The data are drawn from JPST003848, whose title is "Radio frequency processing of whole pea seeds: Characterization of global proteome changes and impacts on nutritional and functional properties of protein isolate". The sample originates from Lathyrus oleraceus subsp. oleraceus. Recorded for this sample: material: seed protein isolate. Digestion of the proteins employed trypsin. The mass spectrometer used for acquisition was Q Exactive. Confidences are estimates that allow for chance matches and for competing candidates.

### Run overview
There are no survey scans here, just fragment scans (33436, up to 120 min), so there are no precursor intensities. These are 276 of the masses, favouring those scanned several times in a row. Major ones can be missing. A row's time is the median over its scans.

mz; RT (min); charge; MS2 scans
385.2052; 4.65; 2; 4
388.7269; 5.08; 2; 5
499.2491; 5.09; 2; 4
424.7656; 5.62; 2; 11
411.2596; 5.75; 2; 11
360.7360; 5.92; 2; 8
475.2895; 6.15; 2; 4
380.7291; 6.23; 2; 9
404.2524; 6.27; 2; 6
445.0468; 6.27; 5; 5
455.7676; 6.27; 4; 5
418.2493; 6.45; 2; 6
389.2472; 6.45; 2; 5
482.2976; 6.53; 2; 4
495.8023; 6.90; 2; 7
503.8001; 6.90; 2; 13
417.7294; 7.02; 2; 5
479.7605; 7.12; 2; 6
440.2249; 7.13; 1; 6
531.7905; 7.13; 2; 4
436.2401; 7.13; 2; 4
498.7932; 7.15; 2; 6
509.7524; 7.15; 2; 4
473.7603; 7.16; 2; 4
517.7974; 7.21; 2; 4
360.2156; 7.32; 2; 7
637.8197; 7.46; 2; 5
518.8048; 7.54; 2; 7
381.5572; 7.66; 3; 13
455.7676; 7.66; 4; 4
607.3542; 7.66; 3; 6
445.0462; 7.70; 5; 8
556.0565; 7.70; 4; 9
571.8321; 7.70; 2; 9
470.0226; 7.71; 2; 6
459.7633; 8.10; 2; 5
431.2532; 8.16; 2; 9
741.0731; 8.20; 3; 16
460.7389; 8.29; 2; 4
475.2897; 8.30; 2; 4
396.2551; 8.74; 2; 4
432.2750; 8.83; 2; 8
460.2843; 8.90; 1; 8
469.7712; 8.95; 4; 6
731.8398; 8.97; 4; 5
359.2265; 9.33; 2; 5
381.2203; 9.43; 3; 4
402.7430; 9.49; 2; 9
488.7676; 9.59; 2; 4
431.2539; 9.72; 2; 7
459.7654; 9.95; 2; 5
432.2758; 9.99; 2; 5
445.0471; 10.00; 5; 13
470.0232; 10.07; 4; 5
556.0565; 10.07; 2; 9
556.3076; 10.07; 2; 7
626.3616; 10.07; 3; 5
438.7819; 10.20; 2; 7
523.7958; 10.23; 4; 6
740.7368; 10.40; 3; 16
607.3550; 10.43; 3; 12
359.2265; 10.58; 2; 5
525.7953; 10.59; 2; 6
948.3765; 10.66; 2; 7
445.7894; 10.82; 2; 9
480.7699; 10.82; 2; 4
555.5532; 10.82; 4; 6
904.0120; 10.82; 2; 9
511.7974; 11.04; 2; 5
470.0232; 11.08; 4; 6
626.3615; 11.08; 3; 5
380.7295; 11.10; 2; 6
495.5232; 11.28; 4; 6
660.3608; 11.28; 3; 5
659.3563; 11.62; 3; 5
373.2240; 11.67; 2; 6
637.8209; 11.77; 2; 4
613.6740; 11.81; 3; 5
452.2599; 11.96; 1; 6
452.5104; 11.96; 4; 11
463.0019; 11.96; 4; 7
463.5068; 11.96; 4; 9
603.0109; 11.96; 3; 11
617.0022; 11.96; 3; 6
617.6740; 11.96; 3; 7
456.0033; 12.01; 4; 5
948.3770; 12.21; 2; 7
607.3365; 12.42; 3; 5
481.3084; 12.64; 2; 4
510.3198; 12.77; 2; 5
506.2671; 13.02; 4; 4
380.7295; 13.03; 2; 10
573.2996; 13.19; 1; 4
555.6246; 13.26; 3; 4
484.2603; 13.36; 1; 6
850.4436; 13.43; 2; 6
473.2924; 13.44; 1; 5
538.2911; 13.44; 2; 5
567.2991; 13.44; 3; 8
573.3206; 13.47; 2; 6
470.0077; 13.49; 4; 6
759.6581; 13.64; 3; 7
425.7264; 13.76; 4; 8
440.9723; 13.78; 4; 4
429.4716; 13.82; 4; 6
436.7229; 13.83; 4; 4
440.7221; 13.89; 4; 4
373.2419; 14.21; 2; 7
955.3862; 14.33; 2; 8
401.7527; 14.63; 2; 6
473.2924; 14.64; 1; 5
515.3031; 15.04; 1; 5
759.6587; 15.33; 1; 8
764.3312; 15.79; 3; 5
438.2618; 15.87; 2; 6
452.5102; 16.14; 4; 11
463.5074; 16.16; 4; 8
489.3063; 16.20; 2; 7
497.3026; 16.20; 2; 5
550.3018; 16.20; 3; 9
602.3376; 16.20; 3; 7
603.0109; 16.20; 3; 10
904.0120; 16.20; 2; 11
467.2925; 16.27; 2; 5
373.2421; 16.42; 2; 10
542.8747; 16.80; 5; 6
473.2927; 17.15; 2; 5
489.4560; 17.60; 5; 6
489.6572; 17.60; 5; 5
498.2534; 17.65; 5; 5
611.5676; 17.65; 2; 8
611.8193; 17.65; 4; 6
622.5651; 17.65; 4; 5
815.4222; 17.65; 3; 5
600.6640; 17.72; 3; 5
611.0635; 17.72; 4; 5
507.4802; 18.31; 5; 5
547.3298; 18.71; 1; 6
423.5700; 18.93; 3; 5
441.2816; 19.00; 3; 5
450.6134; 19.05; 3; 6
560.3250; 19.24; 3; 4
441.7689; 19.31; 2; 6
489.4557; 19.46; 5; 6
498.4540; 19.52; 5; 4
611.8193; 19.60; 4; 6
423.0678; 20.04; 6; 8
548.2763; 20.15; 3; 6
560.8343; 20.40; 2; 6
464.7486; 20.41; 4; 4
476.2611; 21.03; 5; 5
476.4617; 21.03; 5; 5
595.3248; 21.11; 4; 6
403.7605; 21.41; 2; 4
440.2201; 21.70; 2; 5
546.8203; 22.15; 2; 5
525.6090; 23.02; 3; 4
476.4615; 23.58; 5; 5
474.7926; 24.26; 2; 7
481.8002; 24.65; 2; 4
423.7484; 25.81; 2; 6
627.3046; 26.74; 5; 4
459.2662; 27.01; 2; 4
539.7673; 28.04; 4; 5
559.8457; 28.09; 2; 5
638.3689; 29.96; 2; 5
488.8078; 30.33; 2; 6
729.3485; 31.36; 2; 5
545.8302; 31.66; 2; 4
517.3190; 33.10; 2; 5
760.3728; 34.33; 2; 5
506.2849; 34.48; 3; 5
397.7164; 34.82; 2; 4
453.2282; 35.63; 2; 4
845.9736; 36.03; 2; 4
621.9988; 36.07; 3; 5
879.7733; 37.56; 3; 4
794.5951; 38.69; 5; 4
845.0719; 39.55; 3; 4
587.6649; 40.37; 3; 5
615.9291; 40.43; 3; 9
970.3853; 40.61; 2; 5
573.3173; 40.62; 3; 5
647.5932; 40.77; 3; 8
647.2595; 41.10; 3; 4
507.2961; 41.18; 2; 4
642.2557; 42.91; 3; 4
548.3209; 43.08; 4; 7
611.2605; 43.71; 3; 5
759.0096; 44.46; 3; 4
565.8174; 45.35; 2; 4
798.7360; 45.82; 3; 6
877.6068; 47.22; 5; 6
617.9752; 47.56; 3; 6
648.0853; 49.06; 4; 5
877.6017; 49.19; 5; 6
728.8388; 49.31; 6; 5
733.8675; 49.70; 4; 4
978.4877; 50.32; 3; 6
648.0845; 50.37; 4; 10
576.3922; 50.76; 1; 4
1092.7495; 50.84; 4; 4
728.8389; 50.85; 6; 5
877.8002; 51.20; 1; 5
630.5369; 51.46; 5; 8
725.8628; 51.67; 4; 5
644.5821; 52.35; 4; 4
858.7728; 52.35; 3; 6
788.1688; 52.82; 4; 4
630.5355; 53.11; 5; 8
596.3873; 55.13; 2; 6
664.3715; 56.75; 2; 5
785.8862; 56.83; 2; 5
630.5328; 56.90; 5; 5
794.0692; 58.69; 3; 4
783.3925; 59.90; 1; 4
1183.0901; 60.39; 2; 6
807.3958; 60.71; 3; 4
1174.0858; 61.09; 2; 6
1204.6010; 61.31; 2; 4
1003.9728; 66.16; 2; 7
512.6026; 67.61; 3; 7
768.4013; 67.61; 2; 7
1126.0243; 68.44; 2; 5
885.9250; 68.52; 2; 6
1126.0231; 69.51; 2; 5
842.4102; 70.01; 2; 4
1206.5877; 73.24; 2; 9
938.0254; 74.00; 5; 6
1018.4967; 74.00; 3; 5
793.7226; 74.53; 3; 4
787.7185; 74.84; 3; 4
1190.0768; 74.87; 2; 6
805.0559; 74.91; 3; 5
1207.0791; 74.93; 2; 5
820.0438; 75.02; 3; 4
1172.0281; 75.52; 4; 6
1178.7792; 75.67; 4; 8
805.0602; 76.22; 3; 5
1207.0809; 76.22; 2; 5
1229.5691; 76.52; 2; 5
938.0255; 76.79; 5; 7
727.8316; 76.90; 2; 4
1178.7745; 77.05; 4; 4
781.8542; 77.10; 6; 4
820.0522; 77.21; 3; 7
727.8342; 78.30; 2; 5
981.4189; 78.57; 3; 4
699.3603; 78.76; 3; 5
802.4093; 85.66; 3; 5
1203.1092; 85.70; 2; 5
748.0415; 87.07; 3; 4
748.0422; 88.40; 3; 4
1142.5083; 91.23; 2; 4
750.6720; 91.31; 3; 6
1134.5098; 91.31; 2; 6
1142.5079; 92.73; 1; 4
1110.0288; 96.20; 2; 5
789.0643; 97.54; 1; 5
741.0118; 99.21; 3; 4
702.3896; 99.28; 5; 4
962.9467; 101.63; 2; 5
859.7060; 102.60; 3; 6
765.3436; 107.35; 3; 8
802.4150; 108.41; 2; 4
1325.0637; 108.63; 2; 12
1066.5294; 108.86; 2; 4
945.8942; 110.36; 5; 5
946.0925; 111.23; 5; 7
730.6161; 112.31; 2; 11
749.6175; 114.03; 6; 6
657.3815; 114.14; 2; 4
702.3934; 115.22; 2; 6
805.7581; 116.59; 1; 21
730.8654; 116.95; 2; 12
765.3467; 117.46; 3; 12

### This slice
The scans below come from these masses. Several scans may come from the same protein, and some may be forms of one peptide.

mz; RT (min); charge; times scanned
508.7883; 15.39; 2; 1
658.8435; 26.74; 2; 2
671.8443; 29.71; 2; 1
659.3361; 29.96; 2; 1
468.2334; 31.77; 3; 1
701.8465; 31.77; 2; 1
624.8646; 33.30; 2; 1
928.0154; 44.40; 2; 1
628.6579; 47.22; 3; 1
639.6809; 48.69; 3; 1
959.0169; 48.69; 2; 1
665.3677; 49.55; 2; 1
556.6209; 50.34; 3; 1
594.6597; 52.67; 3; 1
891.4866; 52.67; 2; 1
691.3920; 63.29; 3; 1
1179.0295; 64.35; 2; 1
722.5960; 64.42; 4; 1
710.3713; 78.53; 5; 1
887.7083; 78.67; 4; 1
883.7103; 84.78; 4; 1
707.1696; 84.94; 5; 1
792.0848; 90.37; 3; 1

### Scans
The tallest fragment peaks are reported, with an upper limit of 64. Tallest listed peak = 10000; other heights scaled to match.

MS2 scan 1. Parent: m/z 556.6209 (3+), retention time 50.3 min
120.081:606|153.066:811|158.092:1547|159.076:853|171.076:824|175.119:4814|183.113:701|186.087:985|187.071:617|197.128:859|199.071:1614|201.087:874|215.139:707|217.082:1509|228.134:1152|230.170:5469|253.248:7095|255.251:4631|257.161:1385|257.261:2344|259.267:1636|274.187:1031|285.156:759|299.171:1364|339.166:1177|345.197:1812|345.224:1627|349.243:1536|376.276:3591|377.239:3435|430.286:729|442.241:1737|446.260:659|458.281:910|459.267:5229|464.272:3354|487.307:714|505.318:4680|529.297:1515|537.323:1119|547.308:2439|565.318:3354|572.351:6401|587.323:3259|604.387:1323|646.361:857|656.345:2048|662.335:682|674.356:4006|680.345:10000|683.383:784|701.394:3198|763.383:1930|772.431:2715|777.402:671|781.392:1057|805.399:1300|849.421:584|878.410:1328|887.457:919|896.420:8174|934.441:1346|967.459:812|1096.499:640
Ions assigned:
  120.081 Imm-F
  158.092 y1-17
  159.076 internal DA-28
  175.119 y1
  186.087 internal NA
  187.071 internal DA
  199.071 internal TD-18
  201.087 internal AE
  217.082 internal TD
  228.134 internal LN
  230.170 intact tag
  257.161 y2-17
  274.187 y2
  285.156 internal NAV
  299.171 internal LNA
  345.224 y3
  349.243 a1
  377.239 b1
  442.241 y4-17
  446.260 b2-18
  459.267 y4
  464.272 b2
  537.323 a3
  547.308 b3-18
  565.318 b3
  572.351 y5
  662.335 b4-18
  680.345 b4
  683.383 y6-18
  701.394 y6
  763.383 b5-18
  772.431 y7
  781.392 b5
  878.410 b6-18
  887.457 y8
  896.420 b6
  967.459 b7
  1096.499 b8
Proposed peptide: [+229.1629]-FSTDTDAELNAVR
Confidence: very high, 99%

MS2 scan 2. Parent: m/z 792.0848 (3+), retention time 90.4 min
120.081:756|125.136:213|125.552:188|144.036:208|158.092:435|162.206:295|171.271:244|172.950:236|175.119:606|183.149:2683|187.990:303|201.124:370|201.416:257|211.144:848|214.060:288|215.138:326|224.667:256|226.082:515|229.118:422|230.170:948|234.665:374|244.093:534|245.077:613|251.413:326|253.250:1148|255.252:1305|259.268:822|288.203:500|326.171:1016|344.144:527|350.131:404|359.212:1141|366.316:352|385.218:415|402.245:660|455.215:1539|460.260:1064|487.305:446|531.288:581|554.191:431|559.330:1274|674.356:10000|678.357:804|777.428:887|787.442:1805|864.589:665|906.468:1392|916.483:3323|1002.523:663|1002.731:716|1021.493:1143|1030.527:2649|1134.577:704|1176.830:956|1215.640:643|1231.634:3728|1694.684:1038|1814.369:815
Ions assigned:
  120.081 Imm-F
  158.092 y1-17
  175.119 y1
  183.149 internal IP-28
  201.124 internal TV
  211.144 internal IP
  226.082 internal EN-18
  229.118 internal DL
  230.170 intact tag
  244.093 internal EN
  245.077 internal DE
  288.203 y2
  326.171 internal PID
  344.144 internal DEV
  359.212 b1
  385.218 y3-17
  402.245 y3
  455.215 internal PIDE
  460.260 b2
  531.288 y4
  559.330 b3
  674.356 b4
  678.357 y5
  777.428 y6
  787.442 b5
  906.468 y7
  916.483 b6
  1021.493 y8
  1030.527 b7
  1134.577 y9
  1231.634 y10
Proposed peptide: [+229.1629]-ETVDLENIPIDEVFENLR
Confidence: very high, 99%

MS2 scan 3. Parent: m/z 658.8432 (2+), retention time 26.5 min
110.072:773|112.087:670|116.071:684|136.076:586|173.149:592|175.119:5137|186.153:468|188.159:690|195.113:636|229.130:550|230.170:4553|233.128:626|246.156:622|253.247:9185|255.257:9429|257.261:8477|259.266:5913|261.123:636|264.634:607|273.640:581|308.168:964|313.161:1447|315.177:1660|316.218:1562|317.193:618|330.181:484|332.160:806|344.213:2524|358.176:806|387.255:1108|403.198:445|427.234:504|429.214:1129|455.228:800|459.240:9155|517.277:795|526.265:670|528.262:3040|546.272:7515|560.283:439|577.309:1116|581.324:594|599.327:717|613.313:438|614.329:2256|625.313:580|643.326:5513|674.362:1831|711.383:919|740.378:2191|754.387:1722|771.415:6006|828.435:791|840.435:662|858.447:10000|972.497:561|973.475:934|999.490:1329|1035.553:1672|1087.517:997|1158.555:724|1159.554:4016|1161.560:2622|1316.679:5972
Ions assigned:
  112.087 Imm-R-17
  136.076 Imm-Y
  175.119 y1
  195.113 internal PP
  229.130 y2-17
  230.170 intact tag
  233.128 internal PY-28
  246.156 y2
  261.123 internal PY
  316.218 a1
  317.193 y3
  332.160 internal PYA
  344.213 b1
  358.176 internal PPY
  403.198 internal PYAA
  429.214 internal PPYA
  455.228 internal PPPY
  459.240 b2
  526.265 internal PPPYA
  528.262 b3-18
  546.272 b3
  560.283 y5-17
  577.309 y5
  625.313 b4-18
  643.326 b4
  674.362 y6
  740.378 b5
  754.387 y7-17
  771.415 y7
  840.435 y8-18
  858.447 y8
  973.475 y9
  1316.679 precursor
Proposed peptide: [+229.1629]-NDSPPPYAAR
Confidence: very high, 99%

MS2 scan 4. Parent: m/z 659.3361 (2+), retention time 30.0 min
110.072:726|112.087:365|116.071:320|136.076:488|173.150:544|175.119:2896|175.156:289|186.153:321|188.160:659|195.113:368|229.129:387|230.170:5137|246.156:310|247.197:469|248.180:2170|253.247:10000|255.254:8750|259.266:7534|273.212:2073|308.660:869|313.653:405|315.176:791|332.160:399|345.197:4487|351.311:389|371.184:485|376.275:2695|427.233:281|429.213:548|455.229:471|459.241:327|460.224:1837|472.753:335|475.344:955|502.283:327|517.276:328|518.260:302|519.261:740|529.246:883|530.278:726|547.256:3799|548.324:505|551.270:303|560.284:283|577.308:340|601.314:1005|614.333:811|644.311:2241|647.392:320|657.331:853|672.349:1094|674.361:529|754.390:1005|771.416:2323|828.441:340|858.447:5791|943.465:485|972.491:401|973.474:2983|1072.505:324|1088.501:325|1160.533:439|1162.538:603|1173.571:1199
Compared with scan 3, the neutral mass is about 0.99 Da heavier. Recurring here: that scan's y1, y2, y5, y6, y7, y8 and y9. Moved by the same mass: scan 3's b1 to 345.197, b2 to 460.224, b3 to 547.256, b4 to 644.311.
Ions assigned:
  112.087 Imm-R-17
  136.076 Imm-Y
  175.119 y1
  229.129 y2-17
  230.170 intact tag
  246.156 y2
  332.160 internal PYA
  345.197 b1
  429.213 internal PPYA
  455.229 internal PPPY
  460.224 b2
  519.261 a3
  529.246 b3-18
  547.256 b3
  560.284 y5-17
  577.308 y5
  644.311 b4
  657.331 y6-17
  674.361 y6
  754.390 y7-17
  771.416 y7
  858.447 y8
  973.474 y9
  1072.505 b8
Proposed peptide: [+229.1629]-N[+0.9840]DSPPPYAAR
Confidence: very high, 99%

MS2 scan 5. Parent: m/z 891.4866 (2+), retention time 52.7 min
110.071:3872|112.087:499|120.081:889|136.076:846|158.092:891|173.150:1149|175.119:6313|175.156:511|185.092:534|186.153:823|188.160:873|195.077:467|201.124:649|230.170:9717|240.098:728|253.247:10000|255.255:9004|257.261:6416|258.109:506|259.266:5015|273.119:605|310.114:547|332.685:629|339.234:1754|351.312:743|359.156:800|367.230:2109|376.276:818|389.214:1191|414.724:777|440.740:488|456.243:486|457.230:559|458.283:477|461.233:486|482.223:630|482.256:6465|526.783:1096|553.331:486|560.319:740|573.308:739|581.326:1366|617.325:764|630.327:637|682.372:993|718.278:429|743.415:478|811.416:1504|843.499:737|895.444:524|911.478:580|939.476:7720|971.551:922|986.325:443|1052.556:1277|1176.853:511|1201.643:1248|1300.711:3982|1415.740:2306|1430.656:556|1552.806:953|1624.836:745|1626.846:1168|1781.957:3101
Ions assigned:
  110.071 Imm-H
  112.087 Imm-R-17
  158.092 y1-17
  175.119 y1
  201.124 internal VT
  230.170 intact tag
  240.098 internal EQ-18
  258.109 internal EQ
  273.119 y2-17
  339.234 a1
  359.156 internal TEQ
  367.230 b1
  389.214 y3
  461.233 b6-18^2
  482.256 b2
  526.783 b7^2
  553.331 a3
  581.326 b3
  617.325 y5
  682.372 b4
  811.416 b5
  843.499 y7
  911.478 a6
  939.476 b6
  971.551 y8
  1052.556 b7
  1201.643 y10
  1300.711 y11
  1415.740 y12
  1781.957 precursor
Proposed peptide: [+229.1629]-HDVTEQLLVEVDR
Confidence: very high, 99%

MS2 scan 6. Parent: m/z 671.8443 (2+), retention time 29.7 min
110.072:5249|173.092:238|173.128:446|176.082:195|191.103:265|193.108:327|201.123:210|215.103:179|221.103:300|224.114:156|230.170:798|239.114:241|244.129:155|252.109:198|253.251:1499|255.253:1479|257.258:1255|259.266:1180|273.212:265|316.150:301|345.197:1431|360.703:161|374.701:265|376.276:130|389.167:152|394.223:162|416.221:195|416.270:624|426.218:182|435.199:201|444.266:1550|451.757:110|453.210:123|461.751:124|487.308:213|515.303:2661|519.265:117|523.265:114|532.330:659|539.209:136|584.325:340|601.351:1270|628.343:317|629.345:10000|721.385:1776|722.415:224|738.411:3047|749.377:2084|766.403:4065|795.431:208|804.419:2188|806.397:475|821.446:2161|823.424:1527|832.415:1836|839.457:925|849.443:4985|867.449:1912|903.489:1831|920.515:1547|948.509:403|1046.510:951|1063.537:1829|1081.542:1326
Ions assigned:
  110.072 Imm-H
  173.092 y2-18
  173.128 internal TV-28
  191.103 y2
  201.123 internal TV
  215.103 internal VD
  221.103 internal HT-18
  224.114 internal NH-28
  230.170 intact tag
  239.114 internal HT
  244.129 y3-18
  252.109 internal NH
  316.150 internal TVD
  345.197 b1
  374.701 b5-18^2
  416.270 a2
  444.266 b2
  453.210 internal HTVD
  487.308 a3
  515.303 b3
  601.351 a4
  629.345 b4
  738.411 a5
  749.377 b5-17
  766.403 b5
  839.457 a6
  849.443 b6-18
  867.449 b6
  948.509 b7-18
  1063.537 b8-18
  1081.542 b8
Proposed peptide: [+229.1629]-DVANHTVDATA
Confidence: very high, 99%

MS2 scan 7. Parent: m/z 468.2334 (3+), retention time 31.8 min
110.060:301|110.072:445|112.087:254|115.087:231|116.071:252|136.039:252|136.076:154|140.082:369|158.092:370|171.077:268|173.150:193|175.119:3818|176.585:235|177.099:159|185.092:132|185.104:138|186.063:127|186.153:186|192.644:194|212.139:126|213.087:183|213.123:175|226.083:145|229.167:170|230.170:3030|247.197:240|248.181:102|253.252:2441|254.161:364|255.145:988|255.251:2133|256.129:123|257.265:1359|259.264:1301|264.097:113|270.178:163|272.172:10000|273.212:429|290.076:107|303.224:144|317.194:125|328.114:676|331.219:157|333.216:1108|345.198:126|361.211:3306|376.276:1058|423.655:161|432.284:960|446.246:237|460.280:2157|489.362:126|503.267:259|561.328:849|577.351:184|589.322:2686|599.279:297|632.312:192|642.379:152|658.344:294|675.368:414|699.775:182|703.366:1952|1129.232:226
Ions assigned:
  112.087 Imm-R-17
  158.092 y1-17
  175.119 y1
  185.092 internal PD-28
  213.087 internal PD
  230.170 intact tag
  254.161 y2-18
  255.145 y2-17
  272.172 y2
  328.114 internal PDD
  333.216 a1
  361.211 b1
  432.284 a2
  460.280 b2
  561.328 a3
  589.322 b3
  599.279 y5
  675.368 a4
  703.366 b4
Proposed peptide: [+229.1629]-MVENTPDDPR
Confidence: very high, 99%

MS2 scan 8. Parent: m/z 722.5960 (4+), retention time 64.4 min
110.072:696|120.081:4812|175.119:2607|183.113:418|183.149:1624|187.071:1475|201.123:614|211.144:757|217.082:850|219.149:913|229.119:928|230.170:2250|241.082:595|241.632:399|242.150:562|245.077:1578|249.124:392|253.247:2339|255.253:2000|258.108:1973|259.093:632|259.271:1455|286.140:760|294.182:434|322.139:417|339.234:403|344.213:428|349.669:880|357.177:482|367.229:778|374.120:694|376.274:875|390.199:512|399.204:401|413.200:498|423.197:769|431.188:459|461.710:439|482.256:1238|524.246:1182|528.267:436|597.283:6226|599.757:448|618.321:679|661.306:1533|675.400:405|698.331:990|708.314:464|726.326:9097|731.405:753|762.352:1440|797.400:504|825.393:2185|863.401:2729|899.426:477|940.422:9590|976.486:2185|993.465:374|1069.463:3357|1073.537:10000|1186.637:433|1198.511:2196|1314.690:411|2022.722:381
Ions assigned:
  110.072 Imm-H
  120.081 Imm-F
  175.119 y1
  183.149 internal LP-28
  187.071 internal EG
  201.123 internal EV-28
  211.144 internal LP
  217.082 internal DE-28
  229.119 internal EV
  230.170 intact tag
  241.082 internal EE-18
  241.632 b2^2
  242.150 internal GAL
  245.077 internal DE
  258.108 internal EGA
  259.093 internal EE
  286.140 internal VEG
  339.234 a1
  357.177 internal VEGA
  367.229 b1
  374.120 internal DEE
  413.200 b5^2
  423.197 y7-18^2
  461.710 b6-18^2
  482.256 b2
  524.246 y4
  528.267 y9-18^2
  597.283 b3
  599.757 b8^2
  661.306 y5
  698.331 a4
  708.314 b4-18
  726.326 b4
  762.352 y6
  797.400 a5
  825.393 b5
  863.401 y7
  940.422 b6
  976.486 y8
  1069.463 b7
  1073.537 y9
  1198.511 b8
  1314.690 y12
Proposed peptide: [+229.1629]-HDDEVDEEFVEGALPLTTHSFDR
Confidence: very high, 99%

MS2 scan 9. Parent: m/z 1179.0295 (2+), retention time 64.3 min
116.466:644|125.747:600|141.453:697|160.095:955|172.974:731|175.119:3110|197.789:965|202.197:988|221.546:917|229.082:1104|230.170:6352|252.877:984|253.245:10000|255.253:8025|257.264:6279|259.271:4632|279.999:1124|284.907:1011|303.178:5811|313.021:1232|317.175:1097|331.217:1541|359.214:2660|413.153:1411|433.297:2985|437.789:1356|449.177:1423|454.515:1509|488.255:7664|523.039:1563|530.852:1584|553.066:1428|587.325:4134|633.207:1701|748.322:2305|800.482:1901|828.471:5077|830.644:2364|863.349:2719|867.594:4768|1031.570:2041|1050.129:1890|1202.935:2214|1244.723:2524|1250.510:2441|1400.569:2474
Ions assigned:
  175.119 y1
  230.170 intact tag
  303.178 y2
  331.217 a1
  359.214 b1
  488.255 b2
  587.325 b3
  748.322 y6
  828.471 b5
  863.349 y7
Proposed peptide: [+229.1629]-EEVLQAWYMDDSNEDQR
Confidence: very high, 99%

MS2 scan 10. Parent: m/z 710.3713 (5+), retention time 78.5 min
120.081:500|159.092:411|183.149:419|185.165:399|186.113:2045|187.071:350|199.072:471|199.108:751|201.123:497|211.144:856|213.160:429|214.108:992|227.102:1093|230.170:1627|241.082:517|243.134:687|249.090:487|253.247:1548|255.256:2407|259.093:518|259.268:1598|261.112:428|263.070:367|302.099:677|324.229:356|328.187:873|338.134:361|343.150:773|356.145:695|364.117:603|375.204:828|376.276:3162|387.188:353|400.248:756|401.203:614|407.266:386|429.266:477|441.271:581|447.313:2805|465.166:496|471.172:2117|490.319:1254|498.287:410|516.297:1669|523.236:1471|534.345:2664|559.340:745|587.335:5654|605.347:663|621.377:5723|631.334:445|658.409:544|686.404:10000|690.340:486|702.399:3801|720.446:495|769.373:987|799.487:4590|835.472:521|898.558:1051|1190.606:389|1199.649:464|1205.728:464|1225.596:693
Ions assigned:
  183.149 internal PL-28
  185.165 internal VL-28
  187.071 internal AD
  199.108 internal TP
  211.144 internal PL
  213.160 internal VL
  227.102 internal EP
  230.170 intact tag
  241.082 internal EE-18
  243.134 internal IE
  249.090 internal TM[+15.9949]
  259.093 internal EE
  263.070 internal M[+15.9949]D
  302.099 internal ADD
  324.229 internal PLI
  338.134 internal EEP-18
  356.145 internal EEP
  364.117 internal TM[+15.9949]D
  376.276 y1
  429.266 b3
  447.313 y2
  465.166 internal TM[+15.9949]DT
  471.172 internal PEED
  498.287 b4-18
  516.297 b4
  534.345 y3
  559.340 a5
  587.335 b5
  621.377 y4
  658.409 a6
  686.404 b6
  720.446 y5
  799.487 b7
  835.472 y6
  898.558 b8
  1190.606 y9
  1199.649 b11
Proposed peptide: [+229.1629]-AGASAVLVADDIEEPLITM[+15.9949]DTPEEDVSSAK[+229.1629]
Confidence: high, 90%

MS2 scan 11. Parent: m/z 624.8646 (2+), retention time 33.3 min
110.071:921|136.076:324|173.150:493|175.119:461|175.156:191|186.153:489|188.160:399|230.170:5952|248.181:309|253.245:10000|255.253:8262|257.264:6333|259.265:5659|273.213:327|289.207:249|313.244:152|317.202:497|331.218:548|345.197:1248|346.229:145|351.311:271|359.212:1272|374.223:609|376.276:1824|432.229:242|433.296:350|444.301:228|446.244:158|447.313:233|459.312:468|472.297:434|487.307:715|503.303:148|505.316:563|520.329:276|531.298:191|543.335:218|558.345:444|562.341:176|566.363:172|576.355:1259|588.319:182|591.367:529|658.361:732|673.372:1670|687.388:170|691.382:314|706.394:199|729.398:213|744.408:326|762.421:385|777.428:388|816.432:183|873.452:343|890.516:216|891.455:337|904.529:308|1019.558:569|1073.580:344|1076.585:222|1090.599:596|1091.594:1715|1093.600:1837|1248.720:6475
Ions assigned:
  230.170 intact tag
  331.218 a1
  359.212 b1
  376.276 y1
  433.296 y2
  444.301 a2
  472.297 b2
  503.303 y3-17
  520.329 y3
  543.335 b3
  591.367 y4
  658.361 b4
  706.394 y5
  729.398 b5
  777.428 y6
  816.432 b6
  873.452 b7
  890.516 y7
  1248.720 precursor
Proposed peptide: [+229.1629]-EIADASGK[+229.1629]
Confidence: low, 60%
Also possible: [+229.1629]-SGLADAEK[+229.1629] (very low, 25%)

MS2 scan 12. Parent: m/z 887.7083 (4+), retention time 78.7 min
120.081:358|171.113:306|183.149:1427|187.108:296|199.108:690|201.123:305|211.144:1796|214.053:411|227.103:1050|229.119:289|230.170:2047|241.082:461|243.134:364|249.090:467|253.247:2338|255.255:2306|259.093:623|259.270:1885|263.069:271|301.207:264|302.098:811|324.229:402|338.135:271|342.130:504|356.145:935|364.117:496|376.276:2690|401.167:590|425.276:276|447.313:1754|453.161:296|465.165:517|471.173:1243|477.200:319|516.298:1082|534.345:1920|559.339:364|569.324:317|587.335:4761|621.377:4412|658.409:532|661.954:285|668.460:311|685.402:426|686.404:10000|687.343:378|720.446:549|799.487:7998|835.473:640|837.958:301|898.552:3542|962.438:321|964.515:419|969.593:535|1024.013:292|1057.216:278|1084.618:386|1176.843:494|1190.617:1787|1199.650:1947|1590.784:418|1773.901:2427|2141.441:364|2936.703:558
The same neutral mass as scan 10, in a different charge state and at about the same time. Shared peaks include scan 10's b11, y1, y2, y3, y4, y5, y6 and y9.
Ions assigned:
  171.113 internal AV
  183.149 internal PL-28
  187.108 internal VS
  199.108 internal TP
  201.123 internal DI-28
  211.144 internal PL
  227.103 internal EP
  229.119 internal DI
  230.170 intact tag
  241.082 internal EE-18
  243.134 internal IE
  249.090 internal TM[+15.9949]
  259.093 internal EE
  263.069 internal M[+15.9949]D
  301.207 b1
  302.098 internal ADD
  324.229 internal PLI
  338.135 internal EEP-18
  356.145 internal EEP
  364.117 internal TM[+15.9949]D
  376.276 y1
  401.167 internal VADD
  425.276 internal PLIT
  447.313 y2
  465.165 internal TM[+15.9949]DT
  471.173 internal PEED
  477.200 internal ITM[+15.9949]D
  516.298 b4
  534.345 y3
  559.339 a5
  569.324 b5-18
  587.335 b5
  621.377 y4
  658.409 a6
  686.404 b6
  720.446 y5
  799.487 b7
  835.473 y6
  898.552 b8
  964.515 y7
  969.593 b9
  1084.618 b10
  1190.617 y9
  1199.650 b11
Proposed peptide: [+229.1629]-AGASAVLVADDIEEPLITM[+15.9949]DTPEEDVSSAK[+229.1629]
Confidence: very high, 99%

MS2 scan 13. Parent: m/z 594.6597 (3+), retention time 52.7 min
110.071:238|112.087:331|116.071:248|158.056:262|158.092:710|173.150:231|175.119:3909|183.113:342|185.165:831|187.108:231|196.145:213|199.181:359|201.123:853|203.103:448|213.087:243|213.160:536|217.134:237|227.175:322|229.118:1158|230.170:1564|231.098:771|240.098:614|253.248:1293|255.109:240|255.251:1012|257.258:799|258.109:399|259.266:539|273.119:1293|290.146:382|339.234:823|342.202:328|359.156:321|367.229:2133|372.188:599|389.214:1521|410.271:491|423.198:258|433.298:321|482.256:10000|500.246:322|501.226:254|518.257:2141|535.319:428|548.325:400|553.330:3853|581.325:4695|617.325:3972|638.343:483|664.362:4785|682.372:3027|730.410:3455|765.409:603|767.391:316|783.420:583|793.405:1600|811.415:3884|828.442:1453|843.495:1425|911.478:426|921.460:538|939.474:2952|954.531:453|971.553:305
Same neutral mass as scan 5, at another charge and at about the same time. Shared peaks include that scan's b4, b5, b6, y1, y3, y5, y7 and y8.
Ions assigned:
  110.071 Imm-H
  112.087 Imm-R-17
  158.092 y1-17
  175.119 y1
  183.113 internal VT-18
  185.165 internal LV-28
  199.181 internal LL-28
  201.123 internal VT
  203.103 internal TE-28
  213.087 internal TE-18
  213.160 internal LV
  227.175 internal LL
  229.118 internal VE
  230.170 intact tag
  231.098 internal TE
  240.098 internal EQ-18
  258.109 internal EQ
  273.119 y2-17
  290.146 y2
  339.234 a1
  342.202 internal LVE
  359.156 internal TEQ
  367.229 b1
  372.188 y3-17
  389.214 y3
  482.256 b2
  500.246 y4-18
  501.226 y4-17
  518.257 y4
  553.330 a3
  581.325 b3
  617.325 y5
  664.362 b4-18
  682.372 b4
  730.410 y6
  783.420 a5
  793.405 b5-18
  811.415 b5
  843.495 y7
  911.478 a6
  921.460 b6-18
  939.474 b6
  954.531 y8-17
  971.553 y8
Proposed peptide: [+229.1629]-HDVTEQLLVEVDR
Confidence: very high, 99%

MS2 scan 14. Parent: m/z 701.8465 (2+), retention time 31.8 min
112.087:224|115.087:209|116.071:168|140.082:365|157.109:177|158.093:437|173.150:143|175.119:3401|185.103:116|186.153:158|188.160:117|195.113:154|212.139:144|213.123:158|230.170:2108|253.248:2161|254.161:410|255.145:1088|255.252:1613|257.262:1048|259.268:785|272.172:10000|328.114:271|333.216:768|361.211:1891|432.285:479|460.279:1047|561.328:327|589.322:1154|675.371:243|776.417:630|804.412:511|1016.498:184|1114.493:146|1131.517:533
The same neutral mass as scan 7, in a different charge state and at about the same time. Shared peaks include scan 7's b1, b2, b3, y1 and y2.
Ions assigned:
  112.087 Imm-R-17
  157.109 y1-18
  158.093 y1-17
  175.119 y1
  230.170 intact tag
  254.161 y2-18
  255.145 y2-17
  272.172 y2
  328.114 internal PDD
  333.216 a1
  361.211 b1
  432.285 a2
  460.279 b2
  561.328 a3
  589.322 b3
  776.417 a5
  804.412 b5
  1016.498 b7
  1114.493 b8-17
  1131.517 b8
Proposed peptide: [+229.1629]-MVENTPDDPR
Confidence: very high, 99%

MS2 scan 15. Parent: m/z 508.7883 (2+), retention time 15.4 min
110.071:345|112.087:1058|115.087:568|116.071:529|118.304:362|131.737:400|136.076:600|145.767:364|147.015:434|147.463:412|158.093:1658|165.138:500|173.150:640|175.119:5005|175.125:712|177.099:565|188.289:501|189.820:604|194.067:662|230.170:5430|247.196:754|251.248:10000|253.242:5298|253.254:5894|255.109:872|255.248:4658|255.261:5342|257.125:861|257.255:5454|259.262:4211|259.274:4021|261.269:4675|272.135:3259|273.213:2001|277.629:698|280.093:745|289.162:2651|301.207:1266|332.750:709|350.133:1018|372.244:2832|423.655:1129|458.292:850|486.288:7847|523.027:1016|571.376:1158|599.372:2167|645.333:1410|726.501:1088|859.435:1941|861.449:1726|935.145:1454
Ions assigned:
  112.087 Imm-R-17
  158.093 y1-17
  175.119 y1
  230.170 intact tag
  272.135 y2-17
  273.213 a1
  289.162 y2
  301.207 b1
  372.244 b2
  458.292 a3
  486.288 b3
  571.376 a4
  599.372 b4
  645.333 y5
Proposed peptide: [+229.1629]-AANIENR
Confidence: high, 85%

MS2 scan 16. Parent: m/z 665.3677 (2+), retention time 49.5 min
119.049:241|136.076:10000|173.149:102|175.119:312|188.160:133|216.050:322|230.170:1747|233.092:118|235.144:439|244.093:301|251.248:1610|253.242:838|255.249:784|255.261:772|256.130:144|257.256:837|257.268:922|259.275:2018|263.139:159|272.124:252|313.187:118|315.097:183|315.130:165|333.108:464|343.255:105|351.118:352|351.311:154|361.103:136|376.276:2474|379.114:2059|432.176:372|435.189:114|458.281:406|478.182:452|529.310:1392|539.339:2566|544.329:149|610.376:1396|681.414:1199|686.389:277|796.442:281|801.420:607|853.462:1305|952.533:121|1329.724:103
Ions assigned:
  175.119 y1
  230.170 intact tag
  343.255 b1
  458.281 b2
  529.310 y5
  686.389 b4
  801.420 b5
  1329.724 precursor
Proposed peptide: [+229.1629]-LDLDDPSAVR
Confidence: moderate, 65%

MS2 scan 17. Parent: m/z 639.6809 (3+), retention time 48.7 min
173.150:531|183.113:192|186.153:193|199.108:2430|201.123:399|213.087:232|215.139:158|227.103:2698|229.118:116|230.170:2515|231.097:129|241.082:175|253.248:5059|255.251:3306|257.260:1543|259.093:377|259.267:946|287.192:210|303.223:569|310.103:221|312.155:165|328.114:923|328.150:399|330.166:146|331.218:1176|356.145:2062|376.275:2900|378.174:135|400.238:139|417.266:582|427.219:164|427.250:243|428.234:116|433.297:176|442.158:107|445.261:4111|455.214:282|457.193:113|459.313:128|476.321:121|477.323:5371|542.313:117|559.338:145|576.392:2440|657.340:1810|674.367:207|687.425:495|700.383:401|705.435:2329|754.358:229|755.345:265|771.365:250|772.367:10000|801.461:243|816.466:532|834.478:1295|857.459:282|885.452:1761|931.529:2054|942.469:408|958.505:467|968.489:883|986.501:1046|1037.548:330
Ions assigned:
  183.113 internal VT-18
  199.108 internal TP
  201.123 internal VT
  213.087 internal PD
  215.139 internal LT
  227.103 internal PE
  229.118 internal DL
  230.170 intact tag
  231.097 internal EE-28
  241.082 internal EE-18
  259.093 internal EE
  303.223 a1
  312.155 internal DLT-18
  328.114 internal PDD
  328.150 internal TPE
  330.166 internal DLT
  331.218 b1
  356.145 internal PEE
  376.275 y1
  417.266 a2
  427.219 internal DLTP
  427.250 b2-18
  428.234 b2-17
  442.158 internal NPDD
  445.261 b2
  455.214 internal PEEV
  457.193 internal TPEE
  459.313 y2-18
  477.323 y2
  542.313 b3
  576.392 y3
  657.340 b4
  687.425 y4-18
  705.435 y4
  754.358 b5-18
  755.345 b5-17
  772.367 b5
  816.466 y5-18
  834.478 y5
  857.459 a6
  885.452 b6
  931.529 y6
  958.505 a7
  968.489 b7-18
  986.501 b7
Proposed peptide: [+229.1629]-TNPDDLTPEEVTK[+229.1629]
Confidence: very high, 99%

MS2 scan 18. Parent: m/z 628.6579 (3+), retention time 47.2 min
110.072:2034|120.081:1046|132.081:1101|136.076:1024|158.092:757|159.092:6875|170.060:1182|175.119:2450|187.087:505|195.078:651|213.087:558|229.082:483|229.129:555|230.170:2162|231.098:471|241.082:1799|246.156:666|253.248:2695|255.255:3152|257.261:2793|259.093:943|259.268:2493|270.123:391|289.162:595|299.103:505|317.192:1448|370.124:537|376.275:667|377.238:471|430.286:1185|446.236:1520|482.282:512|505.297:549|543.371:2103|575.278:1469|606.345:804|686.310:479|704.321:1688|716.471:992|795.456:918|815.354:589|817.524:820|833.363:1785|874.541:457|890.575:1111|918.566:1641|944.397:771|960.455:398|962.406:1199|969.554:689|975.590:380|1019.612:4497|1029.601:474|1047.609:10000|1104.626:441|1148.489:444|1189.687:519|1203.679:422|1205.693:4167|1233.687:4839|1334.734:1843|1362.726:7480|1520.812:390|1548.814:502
Ions assigned: no ion series assigned
Proposed peptide: not identified
Some peaks fit a peptide that may have been co-isolated: [+229.1629]-K[+229.1629]ETTEWEWEEEEEAAR, 4+, precursor 628.31. Ions: y1 175.119, y2 246.156, y3 317.192, y4 446.236, y5 575.278, y6 704.321, b2 716.471, b3 817.524, y7 833.363, b4 918.566, y8 962.406, b5 1047.609, y9 1148.489, b6 1233.687, b7 1362.726, b8 1548.814

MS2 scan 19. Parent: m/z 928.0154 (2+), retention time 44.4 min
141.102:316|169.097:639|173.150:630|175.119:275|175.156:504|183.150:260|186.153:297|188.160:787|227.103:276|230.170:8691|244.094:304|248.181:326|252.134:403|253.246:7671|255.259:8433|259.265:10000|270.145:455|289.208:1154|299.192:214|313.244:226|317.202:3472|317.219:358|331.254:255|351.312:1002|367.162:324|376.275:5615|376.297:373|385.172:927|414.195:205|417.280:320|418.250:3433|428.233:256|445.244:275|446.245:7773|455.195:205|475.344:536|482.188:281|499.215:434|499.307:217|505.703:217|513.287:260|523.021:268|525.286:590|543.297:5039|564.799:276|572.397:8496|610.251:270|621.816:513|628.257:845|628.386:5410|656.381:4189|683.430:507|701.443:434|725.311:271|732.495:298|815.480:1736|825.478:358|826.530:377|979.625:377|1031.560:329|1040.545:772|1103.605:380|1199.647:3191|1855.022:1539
Ions assigned: no ion series assigned
Proposed peptide: unknown

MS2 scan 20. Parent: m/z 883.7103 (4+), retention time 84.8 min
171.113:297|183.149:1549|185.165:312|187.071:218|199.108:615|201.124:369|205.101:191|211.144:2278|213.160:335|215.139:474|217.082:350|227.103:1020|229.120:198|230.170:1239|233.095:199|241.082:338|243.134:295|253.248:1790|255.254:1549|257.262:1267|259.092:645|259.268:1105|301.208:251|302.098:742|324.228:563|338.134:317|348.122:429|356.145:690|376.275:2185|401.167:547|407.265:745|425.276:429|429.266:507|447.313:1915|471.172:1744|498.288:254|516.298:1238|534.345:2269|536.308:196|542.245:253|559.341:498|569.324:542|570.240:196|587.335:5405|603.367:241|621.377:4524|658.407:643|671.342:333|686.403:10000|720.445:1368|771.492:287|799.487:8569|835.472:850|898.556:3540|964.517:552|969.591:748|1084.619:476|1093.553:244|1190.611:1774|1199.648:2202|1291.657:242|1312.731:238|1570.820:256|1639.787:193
Against scan 12, this peptide measures about 15.99 Da lighter. The peaks in common include that scan's y1, y2, y3, y4, y5, y6, y7 and y9.
Ions assigned:
  171.113 internal AV
  183.149 internal PL-28
  185.165 internal VL-28
  187.071 internal AD
  199.108 internal TP
  201.124 internal DI-28
  205.101 internal TM-28
  211.144 internal PL
  213.160 internal VL
  215.139 internal IT
  217.082 internal DT
  227.103 internal EP
  229.120 internal DI
  230.170 intact tag
  233.095 internal TM
  241.082 internal EE-18
  243.134 internal IE
  259.092 internal EE
  301.208 b1
  302.098 internal ADD
  324.228 internal PLI
  338.134 internal EEP-18
  348.122 internal TMD
  356.145 internal EEP
  376.275 y1
  401.167 internal VADD
  425.276 internal PLIT
  429.266 b3
  447.313 y2
  471.172 internal PEED
  498.288 b4-18
  516.298 b4
  534.345 y3
  559.341 a5
  569.324 b5-18
  570.240 internal PEEDV
  587.335 b5
  603.367 y4-18
  621.377 y4
  658.407 a6
  671.342 internal PLITMD
  686.403 b6
  720.445 y5
  771.492 a7
  799.487 b7
  835.472 y6
  898.556 b8
  964.517 y7
  969.591 b9
  1084.619 b10
  1093.553 y8
  1190.611 y9
  1199.648 b11
  1291.657 y10
  1312.731 b12
  1570.820 b14
Proposed peptide: [+229.1629]-AGASAVLVADDIEEPLITMDTPEEDVSSAK[+229.1629]
Confidence: very high, 99%

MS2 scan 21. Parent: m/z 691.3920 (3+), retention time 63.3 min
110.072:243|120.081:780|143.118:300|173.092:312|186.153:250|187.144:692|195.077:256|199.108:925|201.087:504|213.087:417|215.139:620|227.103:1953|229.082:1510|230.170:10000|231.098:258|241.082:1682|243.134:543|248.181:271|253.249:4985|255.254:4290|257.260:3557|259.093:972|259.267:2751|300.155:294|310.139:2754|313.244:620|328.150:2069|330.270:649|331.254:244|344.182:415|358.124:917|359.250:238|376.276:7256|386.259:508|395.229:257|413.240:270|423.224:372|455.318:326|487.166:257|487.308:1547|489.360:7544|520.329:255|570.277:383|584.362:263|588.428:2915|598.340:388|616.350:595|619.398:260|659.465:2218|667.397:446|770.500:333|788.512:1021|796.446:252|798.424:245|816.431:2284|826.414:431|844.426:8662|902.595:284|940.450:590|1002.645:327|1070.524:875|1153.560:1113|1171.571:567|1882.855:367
Ions assigned:
  187.144 internal TL-28
  199.108 internal PE-28
  201.087 a2
  213.087 internal ET-18
  215.139 internal TL
  227.103 internal PE
  229.082 b2
  230.170 intact tag
  231.098 internal ET
  241.082 internal EE-18
  243.134 internal LE
  259.093 internal EE
  300.155 internal EAV
  310.139 internal PET-18
  328.150 internal PET
  344.182 internal ETL
  358.124 b3
  359.250 y1-17
  376.276 y1
  413.240 internal LEAV
  455.318 internal K[+229.1629]P
  487.166 b4
  487.308 internal EK[+229.1629]
  489.360 y2
  570.277 internal PETLE
  584.362 internal EK[+229.1629]P
  588.428 y3
  598.340 internal EEK[+229.1629]-18
  616.350 internal EEK[+229.1629]
  659.465 y4
  770.500 y5-18
  788.512 y5
  816.431 a5
  826.414 b5-18
  844.426 b5
  1002.645 y7
  1070.524 b7
  1153.560 b8-18
  1171.571 b8
Proposed peptide: [+42.0106]-GEEEK[+229.1629]PETLEAVLK[+229.1629]
Confidence: very high, 99%

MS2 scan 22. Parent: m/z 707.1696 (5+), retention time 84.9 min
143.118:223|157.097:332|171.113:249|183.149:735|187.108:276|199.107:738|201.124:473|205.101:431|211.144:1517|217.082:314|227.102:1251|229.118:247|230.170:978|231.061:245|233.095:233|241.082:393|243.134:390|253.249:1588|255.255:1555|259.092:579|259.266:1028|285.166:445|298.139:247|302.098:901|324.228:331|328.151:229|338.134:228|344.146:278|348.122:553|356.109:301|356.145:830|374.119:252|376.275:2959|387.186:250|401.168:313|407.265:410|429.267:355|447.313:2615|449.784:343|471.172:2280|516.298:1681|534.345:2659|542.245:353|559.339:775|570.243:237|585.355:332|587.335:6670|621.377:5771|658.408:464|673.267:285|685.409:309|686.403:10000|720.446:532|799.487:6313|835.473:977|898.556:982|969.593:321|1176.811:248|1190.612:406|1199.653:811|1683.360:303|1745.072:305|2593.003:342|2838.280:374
The same neutral mass as scan 20, in a different charge state and at about the same time. The peaks in common include scan 20's b11, y1, y2, y3, y4, y5, y6 and y9.
Ions assigned:
  143.118 internal AV-28
  171.113 internal AV
  183.149 internal PL-28
  187.108 internal VS
  199.107 internal TP
  201.124 internal DI-28
  205.101 internal TM-28
  211.144 internal PL
  217.082 internal DT
  227.102 internal EP
  229.118 internal DI
  230.170 intact tag
  231.061 internal DD
  233.095 internal TM
  241.082 internal EE-18
  243.134 internal IE
  259.092 internal EE
  302.098 internal ADD
  324.228 internal PLI
  328.151 internal TPE
  338.134 internal EEP-18
  344.146 internal DDI
  348.122 internal TMD
  356.109 internal EED-18
  356.145 internal EEP
  374.119 internal EED
  376.275 y1
  401.168 internal VADD
  429.267 b3
  447.313 y2
  471.172 internal PEED
  516.298 b4
  534.345 y3
  559.339 a5
  570.243 internal PEEDV
  587.335 b5
  621.377 y4
  658.408 a6
  686.403 b6
  720.446 y5
  799.487 b7
  835.473 y6
  898.556 b8
  969.593 b9
  1190.612 y9
  1199.653 b11
Proposed peptide: [+229.1629]-AGASAVLVADDIEEPLITMDTPEEDVSSAK[+229.1629]
Confidence: very high, 99%

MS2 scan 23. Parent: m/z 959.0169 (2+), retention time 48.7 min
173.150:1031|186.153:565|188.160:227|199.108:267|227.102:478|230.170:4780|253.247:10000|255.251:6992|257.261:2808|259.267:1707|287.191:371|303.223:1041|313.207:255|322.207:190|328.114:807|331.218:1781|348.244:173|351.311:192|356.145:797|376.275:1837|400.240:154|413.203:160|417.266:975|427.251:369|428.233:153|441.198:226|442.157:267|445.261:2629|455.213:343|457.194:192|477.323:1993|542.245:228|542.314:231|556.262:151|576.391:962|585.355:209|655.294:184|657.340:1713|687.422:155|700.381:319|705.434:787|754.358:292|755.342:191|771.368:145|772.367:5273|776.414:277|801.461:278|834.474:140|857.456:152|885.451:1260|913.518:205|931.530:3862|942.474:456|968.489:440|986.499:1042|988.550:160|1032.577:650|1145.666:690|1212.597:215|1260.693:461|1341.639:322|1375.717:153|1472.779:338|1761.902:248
The same neutral mass as scan 17, at another charge and at about the same time. Shared peaks include scan 17's b6, b7, y1, y2, y3, y4, y5 and y6.
Ions assigned:
  199.108 internal TP
  227.102 internal PE
  230.170 intact tag
  303.223 a1
  328.114 internal PDD
  331.218 b1
  356.145 internal PEE
  376.275 y1
  417.266 a2
  427.251 b2-18
  428.233 b2-17
  441.198 internal PDDL
  442.157 internal NPDD
  445.261 b2
  455.213 internal PEEV
  457.194 internal TPEE
  477.323 y2
  542.245 internal PDDLT
  542.314 b3
  556.262 internal PEEVT
  576.391 y3
  657.340 b4
  687.422 y4-18
  705.434 y4
  754.358 b5-18
  755.342 b5-17
  772.367 b5
  834.474 y5
  857.456 a6
  885.451 b6
  913.518 y6-18
  931.530 y6
  968.489 b7-18
  986.499 b7
  1032.577 y7
  1145.666 y8
  1212.597 b9
  1260.693 y9
  1341.639 b10
  1375.717 y10
  1472.779 y11
Proposed peptide: [+229.1629]-TNPDDLTPEEVTK[+229.1629]
Confidence: very high, 99%

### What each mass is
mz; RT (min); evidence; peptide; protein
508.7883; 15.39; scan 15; [+229.1629]-AANIENR; J domain-containing protein (A0A9D5BQF5)
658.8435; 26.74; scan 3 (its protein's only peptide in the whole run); [+229.1629]-NDSPPPYAAR; Oil body-associated protein 1A (A0A9D4WRN6) (rests on one peptide)
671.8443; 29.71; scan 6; [+229.1629]-DVANHTVDATA; Acireductone dioxygenase (A0A9D4WFT0)
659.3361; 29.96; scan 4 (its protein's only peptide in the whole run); [+229.1629]-N[+0.9840]DSPPPYAAR; Oil body-associated protein 1A (A0A9D4WRN6) (rests on one peptide)
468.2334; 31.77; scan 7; [+229.1629]-MVENTPDDPR; UDP-glucuronate decarboxylase (A0A9D4X711)
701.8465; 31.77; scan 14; [+229.1629]-MVENTPDDPR; UDP-glucuronate decarboxylase (A0A9D4X711)
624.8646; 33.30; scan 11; [+229.1629]-EIADASGK[+229.1629] (uncertain); J domain-containing protein (A0A9D5BQF5), if the peptide is right
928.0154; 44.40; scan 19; no label; -
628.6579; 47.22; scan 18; no label; -
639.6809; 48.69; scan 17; [+229.1629]-TNPDDLTPEEVTK[+229.1629]; formate--tetrahydrofolate ligase (A0A9D4WI23)
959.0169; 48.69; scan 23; [+229.1629]-TNPDDLTPEEVTK[+229.1629]; formate--tetrahydrofolate ligase (A0A9D4WI23)
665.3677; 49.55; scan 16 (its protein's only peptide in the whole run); [+229.1629]-LDLDDPSAVR (uncertain); Acetyl-coenzyme-A carboxylase (A0A9D4WWK3), if the peptide is right (rests on one peptide)
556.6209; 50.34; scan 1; [+229.1629]-FSTDTDAELNAVR; formate--tetrahydrofolate ligase (A0A9D4WI23)
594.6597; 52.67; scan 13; [+229.1629]-HDVTEQLLVEVDR; UDP-glucuronate decarboxylase (A0A9D4X711)
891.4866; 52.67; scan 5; [+229.1629]-HDVTEQLLVEVDR; UDP-glucuronate decarboxylase (A0A9D4X711)
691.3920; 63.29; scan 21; [+42.0106]-GEEEK[+229.1629]PETLEAVLK[+229.1629]; Plasma membrane ATPase (A0A9D4X9E1)
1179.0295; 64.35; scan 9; [+229.1629]-EEVLQAWYMDDSNEDQR; Acireductone dioxygenase (A0A9D4WFT0)
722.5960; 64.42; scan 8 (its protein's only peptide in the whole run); [+229.1629]-HDDEVDEEFVEGALPLTTHSFDR; Protein disulfide-isomerase 5-4 (A0A9D4VP33) (rests on one peptide)
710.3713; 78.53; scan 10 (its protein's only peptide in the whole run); [+229.1629]-AGASAVLVADDIEEPLITM[+15.9949]DTPEEDVSSAK[+229.1629]; BP80 (rests on one peptide)
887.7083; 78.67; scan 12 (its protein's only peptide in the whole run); [+229.1629]-AGASAVLVADDIEEPLITM[+15.9949]DTPEEDVSSAK[+229.1629]; BP80 (rests on one peptide)
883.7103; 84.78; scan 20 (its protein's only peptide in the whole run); [+229.1629]-AGASAVLVADDIEEPLITMDTPEEDVSSAK[+229.1629]; BP80 (rests on one peptide)
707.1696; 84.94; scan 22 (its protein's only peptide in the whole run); [+229.1629]-AGASAVLVADDIEEPLITMDTPEEDVSSAK[+229.1629]; BP80 (rests on one peptide)
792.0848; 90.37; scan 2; [+229.1629]-ETVDLENIPIDEVFENLR; Plasma membrane ATPase (A0A9D4X9E1)

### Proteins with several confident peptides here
- Scans 1, 17 and 23: 2 peptides of formate--tetrahydrofolate ligase (KIW84_066450, A0A9D4WI23). These scans cover residues 265-277 and 519-531 of its 695 residues.
- Scans 2 and 21: 2 peptides of Plasma membrane ATPase (KIW84_041738, A0A9D4X9E1). These scans cover residues 2-33 of its 958 residues.
- Scans 5, 7, 13 and 14: 2 peptides of UDP-glucuronate decarboxylase (KIW84_057832, A0A9D4X711). These scans cover residues 88-100 and 295-304 of its 346 residues.
- Scans 6 and 9: 2 peptides of Acireductone dioxygenase (KIW84_065540, A0A9D4WFT0). These scans cover residues 8-24 and 188-198 of its 198 residues.